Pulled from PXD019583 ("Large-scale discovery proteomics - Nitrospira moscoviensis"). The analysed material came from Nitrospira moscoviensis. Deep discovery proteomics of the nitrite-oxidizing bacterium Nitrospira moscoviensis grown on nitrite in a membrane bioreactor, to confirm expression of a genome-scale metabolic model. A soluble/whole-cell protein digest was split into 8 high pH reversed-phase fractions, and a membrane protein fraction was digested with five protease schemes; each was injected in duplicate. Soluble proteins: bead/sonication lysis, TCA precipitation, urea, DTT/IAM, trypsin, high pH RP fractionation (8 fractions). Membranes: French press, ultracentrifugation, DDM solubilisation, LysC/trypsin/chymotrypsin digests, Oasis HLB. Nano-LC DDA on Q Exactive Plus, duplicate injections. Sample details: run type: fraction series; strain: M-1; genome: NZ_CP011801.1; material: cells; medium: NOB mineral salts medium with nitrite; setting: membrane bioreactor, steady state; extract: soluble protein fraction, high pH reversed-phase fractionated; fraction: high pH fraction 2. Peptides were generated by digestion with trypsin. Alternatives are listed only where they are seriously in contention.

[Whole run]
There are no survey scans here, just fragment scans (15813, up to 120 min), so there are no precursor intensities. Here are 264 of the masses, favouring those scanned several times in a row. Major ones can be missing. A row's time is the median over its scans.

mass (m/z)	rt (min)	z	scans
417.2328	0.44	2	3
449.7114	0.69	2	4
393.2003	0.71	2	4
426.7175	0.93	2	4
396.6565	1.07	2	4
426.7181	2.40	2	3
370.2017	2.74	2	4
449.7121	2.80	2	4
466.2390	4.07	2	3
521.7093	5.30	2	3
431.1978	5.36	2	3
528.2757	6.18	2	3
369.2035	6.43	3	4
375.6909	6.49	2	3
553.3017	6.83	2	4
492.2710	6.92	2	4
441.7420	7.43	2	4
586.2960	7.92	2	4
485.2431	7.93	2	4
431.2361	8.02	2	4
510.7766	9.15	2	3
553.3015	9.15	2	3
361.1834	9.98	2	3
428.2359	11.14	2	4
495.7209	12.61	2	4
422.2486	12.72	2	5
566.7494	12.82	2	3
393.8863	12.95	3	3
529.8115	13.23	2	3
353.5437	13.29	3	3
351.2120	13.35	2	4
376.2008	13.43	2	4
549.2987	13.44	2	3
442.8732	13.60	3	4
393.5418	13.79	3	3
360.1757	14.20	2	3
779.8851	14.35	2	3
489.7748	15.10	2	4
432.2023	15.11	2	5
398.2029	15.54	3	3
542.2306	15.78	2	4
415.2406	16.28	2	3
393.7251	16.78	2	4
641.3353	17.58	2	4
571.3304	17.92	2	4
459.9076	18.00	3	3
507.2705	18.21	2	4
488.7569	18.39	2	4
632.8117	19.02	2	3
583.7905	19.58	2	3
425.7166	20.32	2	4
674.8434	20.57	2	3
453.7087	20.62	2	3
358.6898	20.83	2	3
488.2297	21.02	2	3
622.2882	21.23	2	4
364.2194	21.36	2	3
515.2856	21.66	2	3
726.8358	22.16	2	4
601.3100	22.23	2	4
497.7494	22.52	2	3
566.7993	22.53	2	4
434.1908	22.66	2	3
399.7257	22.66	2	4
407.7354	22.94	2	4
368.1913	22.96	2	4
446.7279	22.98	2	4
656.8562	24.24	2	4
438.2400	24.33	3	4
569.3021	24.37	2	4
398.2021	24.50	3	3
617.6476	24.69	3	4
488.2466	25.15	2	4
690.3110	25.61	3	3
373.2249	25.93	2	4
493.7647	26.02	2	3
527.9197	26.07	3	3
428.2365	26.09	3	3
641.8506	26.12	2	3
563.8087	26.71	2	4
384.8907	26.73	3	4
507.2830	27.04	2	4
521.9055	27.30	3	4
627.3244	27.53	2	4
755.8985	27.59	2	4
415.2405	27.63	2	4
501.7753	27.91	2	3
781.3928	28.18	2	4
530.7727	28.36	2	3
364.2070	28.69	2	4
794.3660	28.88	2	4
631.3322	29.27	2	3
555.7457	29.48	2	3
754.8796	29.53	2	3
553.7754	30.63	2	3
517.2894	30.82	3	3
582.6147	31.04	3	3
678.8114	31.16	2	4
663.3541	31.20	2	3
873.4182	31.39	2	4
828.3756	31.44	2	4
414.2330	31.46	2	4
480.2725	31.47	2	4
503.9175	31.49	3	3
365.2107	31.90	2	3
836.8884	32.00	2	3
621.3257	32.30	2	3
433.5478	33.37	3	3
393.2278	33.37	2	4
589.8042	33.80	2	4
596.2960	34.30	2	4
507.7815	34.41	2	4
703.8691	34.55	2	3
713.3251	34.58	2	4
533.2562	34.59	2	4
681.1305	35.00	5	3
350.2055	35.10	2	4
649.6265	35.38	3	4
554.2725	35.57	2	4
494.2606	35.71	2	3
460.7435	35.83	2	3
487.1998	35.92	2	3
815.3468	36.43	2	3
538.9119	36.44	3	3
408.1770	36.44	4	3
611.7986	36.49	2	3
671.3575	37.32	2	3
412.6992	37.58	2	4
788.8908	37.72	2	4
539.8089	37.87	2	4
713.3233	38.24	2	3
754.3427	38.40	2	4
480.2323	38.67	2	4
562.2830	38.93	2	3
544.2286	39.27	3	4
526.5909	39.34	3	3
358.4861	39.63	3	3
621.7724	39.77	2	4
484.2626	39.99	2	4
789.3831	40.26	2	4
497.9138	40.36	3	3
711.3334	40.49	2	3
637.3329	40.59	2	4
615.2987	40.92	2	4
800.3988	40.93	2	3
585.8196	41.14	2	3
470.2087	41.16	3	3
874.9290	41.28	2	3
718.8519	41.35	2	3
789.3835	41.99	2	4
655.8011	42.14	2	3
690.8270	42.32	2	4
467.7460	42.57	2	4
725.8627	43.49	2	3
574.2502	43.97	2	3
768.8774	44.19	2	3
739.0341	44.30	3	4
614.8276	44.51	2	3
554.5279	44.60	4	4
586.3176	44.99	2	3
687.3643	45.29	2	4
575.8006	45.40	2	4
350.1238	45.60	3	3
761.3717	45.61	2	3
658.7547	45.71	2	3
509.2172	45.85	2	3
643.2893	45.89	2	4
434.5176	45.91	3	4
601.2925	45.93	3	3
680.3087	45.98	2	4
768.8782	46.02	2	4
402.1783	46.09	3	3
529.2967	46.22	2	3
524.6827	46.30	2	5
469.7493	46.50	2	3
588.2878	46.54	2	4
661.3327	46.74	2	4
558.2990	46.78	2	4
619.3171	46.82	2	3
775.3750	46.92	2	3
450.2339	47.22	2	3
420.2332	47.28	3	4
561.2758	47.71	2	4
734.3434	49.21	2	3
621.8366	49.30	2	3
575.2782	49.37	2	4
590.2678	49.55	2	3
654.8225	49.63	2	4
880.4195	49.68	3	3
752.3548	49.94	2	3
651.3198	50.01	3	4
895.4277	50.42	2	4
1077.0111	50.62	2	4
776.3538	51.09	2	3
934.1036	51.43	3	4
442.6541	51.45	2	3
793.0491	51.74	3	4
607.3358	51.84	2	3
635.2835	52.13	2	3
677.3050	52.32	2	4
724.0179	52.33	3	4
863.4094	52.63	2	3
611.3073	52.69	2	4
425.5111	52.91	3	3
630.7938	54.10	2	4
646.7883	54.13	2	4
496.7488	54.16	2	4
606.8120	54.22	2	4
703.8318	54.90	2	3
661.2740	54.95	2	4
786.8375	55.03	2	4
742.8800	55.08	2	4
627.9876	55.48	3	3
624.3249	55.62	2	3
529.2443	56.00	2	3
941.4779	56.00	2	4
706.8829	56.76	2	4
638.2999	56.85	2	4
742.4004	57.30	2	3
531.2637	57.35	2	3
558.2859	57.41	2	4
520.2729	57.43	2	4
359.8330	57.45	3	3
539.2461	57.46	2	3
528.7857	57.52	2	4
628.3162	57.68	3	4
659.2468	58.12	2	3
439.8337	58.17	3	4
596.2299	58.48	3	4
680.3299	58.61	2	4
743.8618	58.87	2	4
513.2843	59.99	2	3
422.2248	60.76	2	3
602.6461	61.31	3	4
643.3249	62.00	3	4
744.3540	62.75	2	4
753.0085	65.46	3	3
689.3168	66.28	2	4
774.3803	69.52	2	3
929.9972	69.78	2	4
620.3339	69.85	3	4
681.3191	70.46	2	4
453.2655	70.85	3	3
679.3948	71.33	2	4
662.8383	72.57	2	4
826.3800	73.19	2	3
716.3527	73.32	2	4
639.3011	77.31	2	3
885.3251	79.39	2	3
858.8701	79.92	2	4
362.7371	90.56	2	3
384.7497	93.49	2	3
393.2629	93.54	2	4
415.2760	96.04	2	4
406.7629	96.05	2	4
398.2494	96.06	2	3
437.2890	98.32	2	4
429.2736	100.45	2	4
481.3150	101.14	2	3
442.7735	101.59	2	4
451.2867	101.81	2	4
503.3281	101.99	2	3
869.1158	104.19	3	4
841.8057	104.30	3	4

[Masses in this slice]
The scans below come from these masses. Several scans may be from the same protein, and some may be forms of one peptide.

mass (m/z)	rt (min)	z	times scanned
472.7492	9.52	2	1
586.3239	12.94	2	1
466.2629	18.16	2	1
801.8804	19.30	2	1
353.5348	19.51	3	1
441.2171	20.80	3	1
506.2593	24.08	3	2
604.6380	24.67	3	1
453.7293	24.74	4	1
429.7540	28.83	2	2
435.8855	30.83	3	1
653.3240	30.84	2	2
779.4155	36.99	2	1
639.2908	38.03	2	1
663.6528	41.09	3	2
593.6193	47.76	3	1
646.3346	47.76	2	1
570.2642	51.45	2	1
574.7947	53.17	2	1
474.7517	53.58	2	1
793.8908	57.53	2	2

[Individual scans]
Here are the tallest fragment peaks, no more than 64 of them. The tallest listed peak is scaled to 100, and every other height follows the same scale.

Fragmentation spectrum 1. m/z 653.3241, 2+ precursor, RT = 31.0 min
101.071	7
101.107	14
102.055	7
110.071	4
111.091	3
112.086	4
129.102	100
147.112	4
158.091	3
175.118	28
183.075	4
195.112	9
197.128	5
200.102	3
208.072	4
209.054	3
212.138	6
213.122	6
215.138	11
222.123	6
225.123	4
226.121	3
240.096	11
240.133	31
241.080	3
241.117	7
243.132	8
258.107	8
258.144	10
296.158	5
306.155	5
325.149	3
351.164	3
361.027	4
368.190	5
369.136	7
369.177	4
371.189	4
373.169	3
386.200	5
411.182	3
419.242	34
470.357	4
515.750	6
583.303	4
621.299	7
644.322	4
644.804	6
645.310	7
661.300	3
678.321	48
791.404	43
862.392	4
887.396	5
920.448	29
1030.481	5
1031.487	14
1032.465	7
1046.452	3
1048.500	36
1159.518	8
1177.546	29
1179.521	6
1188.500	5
Labelled peaks: y1 +R 175.118, y2 +M 306.155, y3 +L 419.242, y5 +SD 621.299, y6 +G 678.321, y7 +L 791.404, y8 +E 920.448, y9 +Q 1048.500, y10 +E 1177.546, b2 +KE 258.144, b3 +Q 386.200, b8 887.396, y1-NH3 158.091, y6-NH3 661.300, y9-H2O 1030.481, y9-NH3 1031.487, y9-H2O 2+ 515.750, b2-H2O 240.133, b2-NH3 241.117, b3-H2O 368.190, b3-NH3 369.177, a1 101.107, parent-H2O 2+ 644.322, parent-NH3 2+ 644.804, internal EL-CO 215.138, internal EL-H2O 225.123, internal EQ-H2O 240.096, internal EL 243.132, internal EQ 258.107, internal QEL 371.189, internal LGSD 373.169, imm Q 101.071, imm E 102.055, imm R-NH3 112.086, parent-NH3 2+ iso1 645.310
Ranking:
* KEQELGSDLMR, 99%

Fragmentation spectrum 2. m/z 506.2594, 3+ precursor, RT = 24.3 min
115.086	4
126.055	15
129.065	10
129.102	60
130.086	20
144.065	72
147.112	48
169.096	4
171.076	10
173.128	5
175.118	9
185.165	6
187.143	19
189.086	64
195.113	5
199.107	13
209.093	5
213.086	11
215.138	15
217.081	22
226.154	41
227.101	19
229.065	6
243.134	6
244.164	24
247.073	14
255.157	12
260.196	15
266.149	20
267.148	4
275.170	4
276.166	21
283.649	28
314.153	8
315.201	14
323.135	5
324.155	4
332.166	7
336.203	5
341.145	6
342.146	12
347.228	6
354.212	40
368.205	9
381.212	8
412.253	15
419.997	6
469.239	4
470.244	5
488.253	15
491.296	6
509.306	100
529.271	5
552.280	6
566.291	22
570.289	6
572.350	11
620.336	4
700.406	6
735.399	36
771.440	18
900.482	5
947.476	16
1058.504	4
Labelled peaks: y1 +K 147.112, y2 +P 244.164, y3 +A 315.201, y4 +P 412.253, y5 +P 509.306, y5 2+ 255.157, y7 +PE 735.399, y7 2+ 368.205, y9 +PD 947.476, b2 +DT 217.081, b5 +PKQ 570.289, y1-H2O 129.102, y1-NH3 130.086, y2-H2O 226.154, y6-H2O 620.336, y10-NH3 1058.504, y10-H2O 2+ 529.271, b5-H2O 552.280, a2 189.086, internal PPA 266.149, internal PEP 324.155, internal QPD 341.145, internal PKQ 354.212, internal KQPD 469.239, internal PKQPD 566.291
Ranking:
* DTPKQPDPEPPAPK, 99%

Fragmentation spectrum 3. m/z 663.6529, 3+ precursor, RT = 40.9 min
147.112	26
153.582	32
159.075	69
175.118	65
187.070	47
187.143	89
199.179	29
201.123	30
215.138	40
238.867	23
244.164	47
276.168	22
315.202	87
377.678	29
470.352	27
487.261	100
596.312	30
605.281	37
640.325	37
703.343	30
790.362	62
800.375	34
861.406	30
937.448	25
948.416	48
Labelled peaks: y1 +R 175.118, y5 487.261, y7 +SE 703.343, y8 +S 790.362, y9 +A 861.406, y19 2+ 937.448, b2 +DA 187.070, b8 800.375, b6-H2O 596.312, a2 159.075
Ranking:
* DAIDKADALQSASSEPAGSR, 90%

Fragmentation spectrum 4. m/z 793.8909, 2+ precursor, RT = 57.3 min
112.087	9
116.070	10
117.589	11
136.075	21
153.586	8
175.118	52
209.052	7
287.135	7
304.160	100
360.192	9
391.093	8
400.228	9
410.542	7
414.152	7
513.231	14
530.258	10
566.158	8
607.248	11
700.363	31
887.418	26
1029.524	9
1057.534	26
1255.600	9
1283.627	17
Labelled peaks: y1 +R 175.118, y2 +E 304.160, y4 +PE 530.258, y6 +GL 700.363, b7 887.418, b9 +GL 1057.534, b11 +PE 1283.627, y2-NH3 287.135, y4-NH3 513.231, imm R-NH3 112.087, imm Y 136.075
Ranking:
* [-17.0265]-QVLYREDGLPEER, 90%

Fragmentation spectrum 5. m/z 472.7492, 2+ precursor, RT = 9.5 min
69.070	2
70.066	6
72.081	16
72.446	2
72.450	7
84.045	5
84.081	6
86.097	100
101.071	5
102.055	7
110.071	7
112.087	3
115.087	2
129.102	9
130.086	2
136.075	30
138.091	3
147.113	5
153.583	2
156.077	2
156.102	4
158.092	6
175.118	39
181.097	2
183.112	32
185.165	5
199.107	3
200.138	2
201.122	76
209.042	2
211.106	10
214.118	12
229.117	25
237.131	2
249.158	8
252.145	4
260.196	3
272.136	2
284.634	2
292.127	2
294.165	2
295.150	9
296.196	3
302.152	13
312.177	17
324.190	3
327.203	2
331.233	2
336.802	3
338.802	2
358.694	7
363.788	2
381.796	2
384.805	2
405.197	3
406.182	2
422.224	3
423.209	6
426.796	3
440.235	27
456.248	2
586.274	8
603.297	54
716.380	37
Labelled peaks: y1 +R 175.118, y2 +H 312.177, y3 +Q 440.235, y4 +Y 603.297, y4 2+ 302.152, y5 +I 716.380, y5 2+ 358.694, b2 +EV 229.117, y1-NH3 158.092, y2-H2O 294.165, y2-NH3 295.150, y3-H2O 422.224, y3-NH3 423.209, y4-NH3 586.274, b2-H2O 211.106, b3-H2O 324.190, a1 102.055, a2 201.122, internal YQ 292.127, imm V 72.081, imm E-H2O 84.045, imm L/I 86.097, imm Q 101.071, imm H 110.071, imm R-NH3 112.087, imm Y 136.075
Ranking:
* EVIYQHR, 99%

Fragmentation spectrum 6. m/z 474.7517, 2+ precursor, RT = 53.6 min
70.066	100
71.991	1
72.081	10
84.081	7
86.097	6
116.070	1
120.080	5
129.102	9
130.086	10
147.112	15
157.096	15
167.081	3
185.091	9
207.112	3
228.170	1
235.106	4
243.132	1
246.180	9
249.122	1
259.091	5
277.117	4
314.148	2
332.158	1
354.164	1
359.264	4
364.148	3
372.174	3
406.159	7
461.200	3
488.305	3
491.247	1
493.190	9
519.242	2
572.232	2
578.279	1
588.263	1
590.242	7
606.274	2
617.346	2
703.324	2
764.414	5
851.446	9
Labelled peaks: y1 +K 147.112, y2 +V 246.180, y3 +I 359.264, y4 +E 488.305, y5 +E 617.346, y6 +F 764.414, y7 +S 851.446, b2 +PS 185.091, b3 +F 332.158, b4 +E 461.200, b5 +E 590.242, b6 +I 703.324, y1-H2O 129.102, y1-NH3 130.086, y2-H2O 228.170, b2-H2O 167.081, b3-H2O 314.148, b5-H2O 572.232, a2 157.096, internal SF-CO 207.112, internal SF 235.106, internal EI 243.132, internal FE-CO 249.122, internal EE 259.091, internal FE 277.117, internal EEI-H2O 354.164, internal SFE 364.148, internal EEI 372.174, internal FEE 406.159, internal SFEE 493.190, internal FEEI 519.242, imm P 70.066, imm V 72.081, imm K-NH3 84.081, imm L/I 86.097, imm F 120.080
Ranking:
* PSFEEIVK, 99%

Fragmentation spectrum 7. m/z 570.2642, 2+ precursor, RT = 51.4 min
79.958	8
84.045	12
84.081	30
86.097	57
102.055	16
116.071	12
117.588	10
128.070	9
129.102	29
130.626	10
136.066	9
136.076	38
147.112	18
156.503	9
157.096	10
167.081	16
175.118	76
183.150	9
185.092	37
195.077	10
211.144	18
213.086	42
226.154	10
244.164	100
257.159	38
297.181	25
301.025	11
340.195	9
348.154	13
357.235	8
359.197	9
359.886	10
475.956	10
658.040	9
Labelled peaks: no assignments
Ranking: no peptide assigned

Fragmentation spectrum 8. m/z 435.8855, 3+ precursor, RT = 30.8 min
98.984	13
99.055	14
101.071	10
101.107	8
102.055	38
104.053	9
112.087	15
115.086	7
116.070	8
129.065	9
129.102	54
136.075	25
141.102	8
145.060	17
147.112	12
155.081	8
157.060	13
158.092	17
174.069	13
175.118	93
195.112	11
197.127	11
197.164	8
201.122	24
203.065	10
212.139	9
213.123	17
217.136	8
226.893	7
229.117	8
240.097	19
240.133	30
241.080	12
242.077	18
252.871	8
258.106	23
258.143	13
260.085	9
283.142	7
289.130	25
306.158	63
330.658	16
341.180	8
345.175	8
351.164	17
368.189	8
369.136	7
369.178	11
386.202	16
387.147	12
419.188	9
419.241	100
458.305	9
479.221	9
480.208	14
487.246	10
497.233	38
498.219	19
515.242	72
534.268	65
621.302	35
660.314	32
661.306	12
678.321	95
Same neutral mass as scan 1, in a different charge state and at about the same time. Shared peaks include scan 1's b2, b3, y1, y2, y3, y5 and y6.
Labelled peaks: y1 +R 175.118, y2 +M 306.158, y3 +L 419.241, y4 +D 534.268, y5 +S 621.302, y6 +G 678.321, b2 +KE 258.143, b3 +Q 386.202, b4 +E 515.242, y1-NH3 158.092, y2-NH3 289.130, y6-H2O 660.314, y6-H2O 2+ 330.658, b2-H2O 240.133, b3-H2O 368.189, b3-NH3 369.178, b4-H2O 497.233, b4-NH3 498.219, a1 101.107, a4 487.246, internal GS 145.060, internal DL-CO 201.122, internal SD 203.065, internal DL 229.117, internal EQ-H2O 240.097, internal GSD-H2O 242.077, internal EQ 258.106, internal GSD 260.085, internal EQE-H2O 369.136, internal EQE 387.147, imm Q 101.071, imm E 102.055, imm M 104.053, imm R-NH3 112.087
Ranking:
* KEQELGSDLMR, 99%

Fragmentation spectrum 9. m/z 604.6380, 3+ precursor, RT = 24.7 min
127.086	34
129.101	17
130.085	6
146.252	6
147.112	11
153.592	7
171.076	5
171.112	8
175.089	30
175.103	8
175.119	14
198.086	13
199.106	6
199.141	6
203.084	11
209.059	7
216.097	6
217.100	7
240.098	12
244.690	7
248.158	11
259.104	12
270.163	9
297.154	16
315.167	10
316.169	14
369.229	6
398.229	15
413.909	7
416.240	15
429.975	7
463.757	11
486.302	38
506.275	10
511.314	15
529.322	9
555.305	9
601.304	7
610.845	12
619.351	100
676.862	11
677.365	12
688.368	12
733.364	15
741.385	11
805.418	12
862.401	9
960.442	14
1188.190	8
Labelled peaks: y1 +K 147.112, y8 2+ 463.757, y11 2+ +PTI 619.351, y12 2+ +D 676.862, y14 2+ +EQ 805.418, b2 +AM 203.084, y1-H2O 129.101, y1-NH3 130.085, y11-NH3 2+ 610.845, a2 175.089, y12 2+ iso1 677.365
Ranking:
* AMEQDPTIGERPSRPK, 90%

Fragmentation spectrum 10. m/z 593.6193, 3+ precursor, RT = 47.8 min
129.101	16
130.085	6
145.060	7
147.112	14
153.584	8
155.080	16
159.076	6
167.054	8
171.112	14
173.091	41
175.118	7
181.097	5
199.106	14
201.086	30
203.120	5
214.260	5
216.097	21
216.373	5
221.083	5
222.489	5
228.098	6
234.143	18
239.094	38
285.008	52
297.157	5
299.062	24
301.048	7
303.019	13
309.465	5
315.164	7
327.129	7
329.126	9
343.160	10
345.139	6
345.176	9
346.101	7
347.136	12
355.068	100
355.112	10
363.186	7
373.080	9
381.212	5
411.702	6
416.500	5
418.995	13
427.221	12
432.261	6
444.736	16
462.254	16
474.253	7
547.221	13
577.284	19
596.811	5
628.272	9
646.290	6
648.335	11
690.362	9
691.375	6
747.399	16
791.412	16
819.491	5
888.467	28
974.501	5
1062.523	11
Labelled peaks: y1 +K 147.112, y2 +S 234.143, y3 +E 363.186, y4 +V 462.254, y5 +D 577.284, y6 +I 690.362, y7 +T 791.412, y8 +P 888.467, y8 2+ 444.736, y10 +SS 1062.523, b2 +AE 201.086, b4 +SG 345.139, b6 +AM 547.221, b7 +V 646.290, y1-H2O 129.101, y1-NH3 130.085, y3-H2O 345.176, b4-H2O 327.129, b7-H2O 628.272, a2 173.091, internal SGA 216.097, internal ASSP 343.160, internal SGAM 347.136
Ranking:
* AESGAMVASSPTIDVESK, 99%

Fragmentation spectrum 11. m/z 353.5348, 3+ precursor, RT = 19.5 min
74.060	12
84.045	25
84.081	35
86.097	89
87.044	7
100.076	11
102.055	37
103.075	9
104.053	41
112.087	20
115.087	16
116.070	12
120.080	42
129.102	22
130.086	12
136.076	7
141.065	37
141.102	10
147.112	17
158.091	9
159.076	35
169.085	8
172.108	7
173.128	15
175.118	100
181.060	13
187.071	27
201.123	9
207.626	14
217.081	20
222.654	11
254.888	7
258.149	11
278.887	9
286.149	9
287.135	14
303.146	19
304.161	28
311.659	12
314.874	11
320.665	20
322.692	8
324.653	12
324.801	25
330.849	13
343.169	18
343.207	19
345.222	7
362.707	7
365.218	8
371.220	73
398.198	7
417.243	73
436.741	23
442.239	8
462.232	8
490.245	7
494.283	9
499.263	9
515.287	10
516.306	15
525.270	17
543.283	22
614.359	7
Labelled peaks: y1 +R 175.118, y2 +E 304.161, y3 +L 417.243, y4 +V 516.306, y8 2+ 494.283, b2 +AD 187.071, b3 +R 343.169, b4 +V 442.239, b5 +T 543.283, y1-NH3 158.091, y2-H2O 286.149, y2-NH3 287.135, b5-H2O 525.270, a2 159.076, imm T 74.060, imm E-H2O 84.045, imm L/I 86.097, imm E 102.055, imm R-NH3 112.087
Ranking:
* ADRVTVLER, 99%

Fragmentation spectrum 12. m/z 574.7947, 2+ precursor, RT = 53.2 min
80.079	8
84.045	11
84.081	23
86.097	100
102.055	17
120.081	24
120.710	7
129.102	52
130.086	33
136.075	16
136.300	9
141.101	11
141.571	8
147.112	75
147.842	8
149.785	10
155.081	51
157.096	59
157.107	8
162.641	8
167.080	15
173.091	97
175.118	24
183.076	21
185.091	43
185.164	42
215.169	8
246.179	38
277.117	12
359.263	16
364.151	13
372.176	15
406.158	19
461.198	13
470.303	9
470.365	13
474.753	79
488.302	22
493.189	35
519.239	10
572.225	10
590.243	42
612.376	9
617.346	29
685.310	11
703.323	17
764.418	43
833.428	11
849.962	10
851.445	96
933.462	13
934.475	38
Compared with scan 6, the neutral mass is about 200.09 Da heavier. Recurring here: that scan's y1, y2, y3, y4, y5, y6 and y7.
Labelled peaks: y1 +K 147.112, y2 +V 246.179, y3 +I 359.263, y4 +E 488.302, y5 +E 617.346, y6 +F 764.418, y7 +S 851.445, y8 2+ +P 474.753, y1-H2O 129.102, y1-NH3 130.086, y7-H2O 833.428, b2-H2O 183.076, a1 102.055, a2 173.091, internal PS-CO 157.096, internal PS-H2O 167.080, internal PS 185.091, internal FE 277.117, internal SFE 364.151, internal EEI 372.176, internal FEE 406.158, internal PSFE 461.198, internal SFEE 493.189, internal FEEI 519.239, internal PSFEE 590.243, internal PSFEEI 703.323, imm E-H2O 84.045, imm K-NH3 84.081, imm L/I 86.097, imm F 120.081
Ranking:
* EAPSFEEIVK, 99%

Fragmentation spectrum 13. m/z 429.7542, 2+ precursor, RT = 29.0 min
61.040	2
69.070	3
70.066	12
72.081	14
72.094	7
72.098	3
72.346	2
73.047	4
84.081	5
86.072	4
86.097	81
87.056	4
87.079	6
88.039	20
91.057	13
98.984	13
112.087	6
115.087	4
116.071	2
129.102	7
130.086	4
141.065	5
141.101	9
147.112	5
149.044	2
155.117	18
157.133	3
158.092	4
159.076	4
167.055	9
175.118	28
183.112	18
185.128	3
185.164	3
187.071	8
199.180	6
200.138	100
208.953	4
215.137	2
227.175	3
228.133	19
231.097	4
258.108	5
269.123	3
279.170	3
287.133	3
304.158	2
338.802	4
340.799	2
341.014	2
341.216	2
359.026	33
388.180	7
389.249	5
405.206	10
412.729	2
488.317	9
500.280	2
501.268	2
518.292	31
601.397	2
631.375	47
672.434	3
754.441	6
Labelled peaks: y1 +R 175.118, y2 +E 304.158, y3 +T 405.206, y4 +L 518.292, y5 +I 631.375, b2 +NI 228.133, b3 +I 341.216, y1-NH3 158.092, y2-NH3 287.133, y3-NH3 388.180, y4-H2O 500.280, y4-NH3 501.268, a1 87.056, a2 200.138, internal II-CO 199.180, internal LT 215.137, internal II 227.175, internal TE 231.097, imm L/I 86.097, imm R-NH3 112.087
Ranking:
* NIILTER, 99%

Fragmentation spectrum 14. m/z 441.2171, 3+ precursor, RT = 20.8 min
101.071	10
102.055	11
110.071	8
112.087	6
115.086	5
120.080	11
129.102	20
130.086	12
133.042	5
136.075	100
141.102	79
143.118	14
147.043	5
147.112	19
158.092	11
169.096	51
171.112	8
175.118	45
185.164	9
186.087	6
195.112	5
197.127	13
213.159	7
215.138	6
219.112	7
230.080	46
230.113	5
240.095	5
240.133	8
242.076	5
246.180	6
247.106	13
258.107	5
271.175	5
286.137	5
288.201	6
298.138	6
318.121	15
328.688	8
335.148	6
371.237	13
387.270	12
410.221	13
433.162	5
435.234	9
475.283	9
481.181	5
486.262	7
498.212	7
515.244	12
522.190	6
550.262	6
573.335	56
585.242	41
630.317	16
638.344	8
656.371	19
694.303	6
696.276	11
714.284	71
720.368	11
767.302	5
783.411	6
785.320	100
Relative to scan 8, this peptide measures about 15.99 Da heavier. Shared peaks include scan 8's b4 and y1. Moved by the same mass: scan 8's y3 to 435.234, y4 to 550.262.
Labelled peaks: y1 +R 175.118, y3 +LM[+15.9949] 435.234, y4 +D 550.262, b4 515.244, y1-NH3 158.092, y3-CH4SO 371.237, y6-CH4SO 630.317, b2-H2O 240.133, b4-NH3 498.212, imm Q 101.071, imm E 102.055, imm R-NH3 112.087
Ranking:
* KEQELGSDLM[+15.9949]R, 90%

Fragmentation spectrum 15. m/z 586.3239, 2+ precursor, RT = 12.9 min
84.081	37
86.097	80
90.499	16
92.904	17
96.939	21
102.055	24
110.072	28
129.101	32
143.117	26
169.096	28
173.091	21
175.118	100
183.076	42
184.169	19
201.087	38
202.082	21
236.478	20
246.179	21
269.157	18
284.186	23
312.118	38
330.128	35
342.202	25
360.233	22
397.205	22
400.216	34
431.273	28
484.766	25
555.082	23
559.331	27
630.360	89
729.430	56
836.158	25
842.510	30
Labelled peaks: y3 +GRK 360.233, y4 +A 431.273, y5 +Q 559.331, y6 +A 630.360, y7 +V 729.430, y8 +I 842.510, b2 +EA 201.087, b3 +E 330.128, y1-H2O 129.101, b2-H2O 183.076, b3-H2O 312.118, a1 102.055, a2 173.091, internal EIV 342.202, imm K-NH3 84.081, imm L/I 86.097
Ranking:
* EAEIVAQAGRK, 99%

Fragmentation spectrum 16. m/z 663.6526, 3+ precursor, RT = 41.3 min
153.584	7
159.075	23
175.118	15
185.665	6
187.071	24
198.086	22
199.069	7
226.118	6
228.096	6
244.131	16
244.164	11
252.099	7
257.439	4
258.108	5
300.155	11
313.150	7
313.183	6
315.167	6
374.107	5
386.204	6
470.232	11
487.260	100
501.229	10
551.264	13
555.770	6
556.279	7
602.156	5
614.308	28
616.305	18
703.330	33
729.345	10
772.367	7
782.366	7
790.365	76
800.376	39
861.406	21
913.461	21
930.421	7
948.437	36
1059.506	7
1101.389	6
The same precursor as scan 3 and at about the same time. Shared peaks include scan 3's b2, b8, y1, y5, y7, y8 and y9.
Labelled peaks: y1 +R 175.118, y5 487.260, y5 2+ 244.131, y6 +E 616.305, y7 +S 703.330, y8 +S 790.365, y9 +A 861.406, y10 +S 948.437, b2 +DA 187.071, b3 +I 300.155, b6 +DKA 614.308, b7 +D 729.345, b8 +A 800.376, b9 +L 913.461, y5-NH3 470.232, y8-H2O 772.367, y10-H2O 930.421, b8-H2O 782.366, b11-H2O 2+ 555.770, a2 159.075, internal PAG 226.118, internal ADA 258.108, internal PAGS 313.150, internal DKA 315.167, internal KADA 386.204
Ranking:
* DAIDKADALQSASSEPAGSR, 99%

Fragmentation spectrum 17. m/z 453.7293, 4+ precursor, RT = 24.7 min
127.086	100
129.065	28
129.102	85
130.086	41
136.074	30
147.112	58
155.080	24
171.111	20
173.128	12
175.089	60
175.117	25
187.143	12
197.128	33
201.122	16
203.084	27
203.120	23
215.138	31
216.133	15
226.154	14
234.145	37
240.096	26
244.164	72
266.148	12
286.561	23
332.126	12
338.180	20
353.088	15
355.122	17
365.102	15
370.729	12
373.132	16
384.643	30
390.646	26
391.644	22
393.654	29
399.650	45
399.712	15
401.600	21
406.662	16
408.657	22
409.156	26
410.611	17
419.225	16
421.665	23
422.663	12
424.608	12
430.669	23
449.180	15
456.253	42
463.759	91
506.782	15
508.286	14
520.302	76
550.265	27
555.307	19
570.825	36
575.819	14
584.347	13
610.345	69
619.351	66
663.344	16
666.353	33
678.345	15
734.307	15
Same neutral mass as scan 9, at another charge and at about the same time. The peaks in common include scan 9's b2, y1, y8 2+ and y11 2+.
Labelled peaks: y1 +K 147.112, y2 +P 244.164, y5 +PSR 584.347, y6 2+ +R 370.729, y8 2+ +GE 463.759, y9 2+ +I 520.302, y10 2+ +T 570.825, y11 2+ +P 619.351, b2 +AM 203.084, b3 +E 332.126, y1-H2O 129.102, y1-NH3 130.086, y2-H2O 226.154, y11-H2O 2+ 610.345, a2 175.089, internal EQD-H2O 355.122, internal EQD 373.132, internal IGER 456.253
Ranking:
* AMEQDPTIGERPSRPK, 99%

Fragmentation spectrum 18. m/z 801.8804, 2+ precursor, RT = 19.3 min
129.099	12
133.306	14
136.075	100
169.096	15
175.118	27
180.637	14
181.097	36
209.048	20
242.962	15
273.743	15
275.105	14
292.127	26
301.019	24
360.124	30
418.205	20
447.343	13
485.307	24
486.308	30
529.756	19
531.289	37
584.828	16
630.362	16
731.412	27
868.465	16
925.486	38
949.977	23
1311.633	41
Labelled peaks: y1 +R 175.118, y3 +NE 418.205, y4 +I 531.289, y5 +V 630.362, y6 +T 731.412, y7 +H 868.465, y8 +G 925.486, y13 1311.633, b2 +YQ 292.127, b2-NH3 275.105, imm Y 136.075
Ranking:
* YQGGSNAGHTVINER, 99%

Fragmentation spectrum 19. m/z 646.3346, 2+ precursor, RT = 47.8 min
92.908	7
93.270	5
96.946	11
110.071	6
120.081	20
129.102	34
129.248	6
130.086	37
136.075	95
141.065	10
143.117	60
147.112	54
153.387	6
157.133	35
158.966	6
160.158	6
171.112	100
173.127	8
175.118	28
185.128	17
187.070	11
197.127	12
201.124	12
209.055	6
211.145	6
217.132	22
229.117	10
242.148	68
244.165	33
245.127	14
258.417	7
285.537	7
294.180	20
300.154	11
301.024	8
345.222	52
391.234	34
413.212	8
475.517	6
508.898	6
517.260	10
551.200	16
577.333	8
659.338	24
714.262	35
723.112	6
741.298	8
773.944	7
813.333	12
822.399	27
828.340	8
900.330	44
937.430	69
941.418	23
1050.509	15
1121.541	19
Labelled peaks: y1 +R 175.118, y3 +GI 345.222, y6 +AQD 659.338, y7 +Y 822.399, y8 +D 937.430, y9 +I 1050.509, y10 +A 1121.541, b2 +AV 171.112, b3 +A 242.148, a2 143.117, internal AI-CO 157.133, internal AI 185.128, internal ID-CO 201.124, internal ID 229.117, internal AID 300.154, imm Y 136.075
Ranking:
* AVAIDYAQDGIR, 99%

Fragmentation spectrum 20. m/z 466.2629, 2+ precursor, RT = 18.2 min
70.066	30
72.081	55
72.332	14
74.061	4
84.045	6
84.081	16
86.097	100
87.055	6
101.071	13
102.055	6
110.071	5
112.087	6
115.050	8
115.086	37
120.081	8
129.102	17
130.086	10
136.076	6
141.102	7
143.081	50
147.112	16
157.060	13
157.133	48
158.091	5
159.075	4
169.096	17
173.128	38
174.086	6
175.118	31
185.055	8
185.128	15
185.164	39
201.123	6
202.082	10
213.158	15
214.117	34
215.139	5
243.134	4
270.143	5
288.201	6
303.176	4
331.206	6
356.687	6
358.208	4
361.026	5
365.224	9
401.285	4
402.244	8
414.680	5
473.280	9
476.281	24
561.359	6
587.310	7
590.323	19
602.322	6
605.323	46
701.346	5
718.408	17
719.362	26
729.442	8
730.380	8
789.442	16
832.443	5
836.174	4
Labelled peaks: y1 +R 175.118, y3 +GA 303.176, y4 +V 402.244, y6 +ST 590.323, y7 +E 719.362, y8 +L 832.443, b2 +VL 213.158, y1-NH3 158.091, a2 185.164, imm V 72.081, imm T 74.061, imm E-H2O 84.045, imm L/I 86.097, imm E 102.055, imm R-NH3 112.087
Ranking:
* VLESTVGAR, 95%
Another precursor seems to contribute: AAAIETTVR, 2+, precursor 466.26. Ions: b2 143.081, b3 214.117, y4 476.281, y5 605.323, y6 718.408, y7 789.442

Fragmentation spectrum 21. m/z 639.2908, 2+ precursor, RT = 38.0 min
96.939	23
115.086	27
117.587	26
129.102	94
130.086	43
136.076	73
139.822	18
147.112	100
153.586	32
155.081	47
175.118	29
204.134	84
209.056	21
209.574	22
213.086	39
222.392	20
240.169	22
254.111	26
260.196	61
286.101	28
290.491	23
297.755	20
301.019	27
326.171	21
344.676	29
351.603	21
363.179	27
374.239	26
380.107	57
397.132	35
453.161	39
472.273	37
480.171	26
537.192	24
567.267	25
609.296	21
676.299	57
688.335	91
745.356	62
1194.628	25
Labelled peaks: no assignments
Ranking: no peptide assigned

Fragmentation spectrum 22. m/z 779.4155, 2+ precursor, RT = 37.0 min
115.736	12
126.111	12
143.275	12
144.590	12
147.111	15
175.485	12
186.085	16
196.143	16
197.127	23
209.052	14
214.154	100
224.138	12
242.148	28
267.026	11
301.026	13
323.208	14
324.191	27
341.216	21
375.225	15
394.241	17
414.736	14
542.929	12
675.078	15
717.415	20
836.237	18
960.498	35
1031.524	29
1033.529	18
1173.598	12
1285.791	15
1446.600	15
Labelled peaks: no assignments
Ranking: unknown

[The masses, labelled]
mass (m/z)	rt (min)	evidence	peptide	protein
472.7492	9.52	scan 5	EVIYQHR	secA
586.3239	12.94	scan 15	EAEIVAQAGRK	secA
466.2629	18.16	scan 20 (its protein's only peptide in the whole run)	VLESTVGAR	XRE family transcriptional regulator (A0A0K2GKR1) (rests on one peptide)
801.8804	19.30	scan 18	YQGGSNAGHTVINER	purA
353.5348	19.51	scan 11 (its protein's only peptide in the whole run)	ADRVTVLER	exbD (rests on one peptide)
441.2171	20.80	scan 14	KEQELGSDLM[+15.9949]R	secA
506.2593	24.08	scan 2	DTPKQPDPEPPAPK	Uncharacterized protein (A0A0K2G822)
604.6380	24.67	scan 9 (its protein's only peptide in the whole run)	AMEQDPTIGERPSRPK	ribE (rests on one peptide)
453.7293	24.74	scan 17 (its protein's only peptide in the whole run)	AMEQDPTIGERPSRPK	ribE (rests on one peptide)
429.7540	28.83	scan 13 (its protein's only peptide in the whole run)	NIILTER	kdsA (rests on one peptide)
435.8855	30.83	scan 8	KEQELGSDLMR	secA
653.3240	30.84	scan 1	KEQELGSDLMR	secA
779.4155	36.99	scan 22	unknown	-
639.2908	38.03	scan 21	unknown	-
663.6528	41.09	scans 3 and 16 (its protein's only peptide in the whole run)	DAIDKADALQSASSEPAGSR	Uncharacterized protein (A0A0K2G8J5) (rests on one peptide)
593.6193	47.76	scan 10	AESGAMVASSPTIDVESK	TIGR00266 family protein (A0A0K2GJ25)
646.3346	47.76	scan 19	AVAIDYAQDGIR	fabG
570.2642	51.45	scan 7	unknown	-
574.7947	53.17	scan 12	EAPSFEEIVK	Putative dihem cytochrome c (A0A0K2GGR8)
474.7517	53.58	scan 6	PSFEEIVK	Putative dihem cytochrome c (A0A0K2GGR8)
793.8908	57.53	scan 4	[-17.0265]-QVLYREDGLPEER	secA

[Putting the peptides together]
- Scans 1, 4, 5, 8, 14 and 15: 4 peptides of Protein translocase subunit SecA (secA, A0A0K2G7Q5). These scans cover residues 488-498, 526-538, 666-672 and 761-771 of its 907 residues.
- Scans 6 and 12: 2 peptides of Putative dihem cytochrome c (NITMOv2_3642, A0A0K2GGR8). These scans cover residues 286-295 of its 437 residues.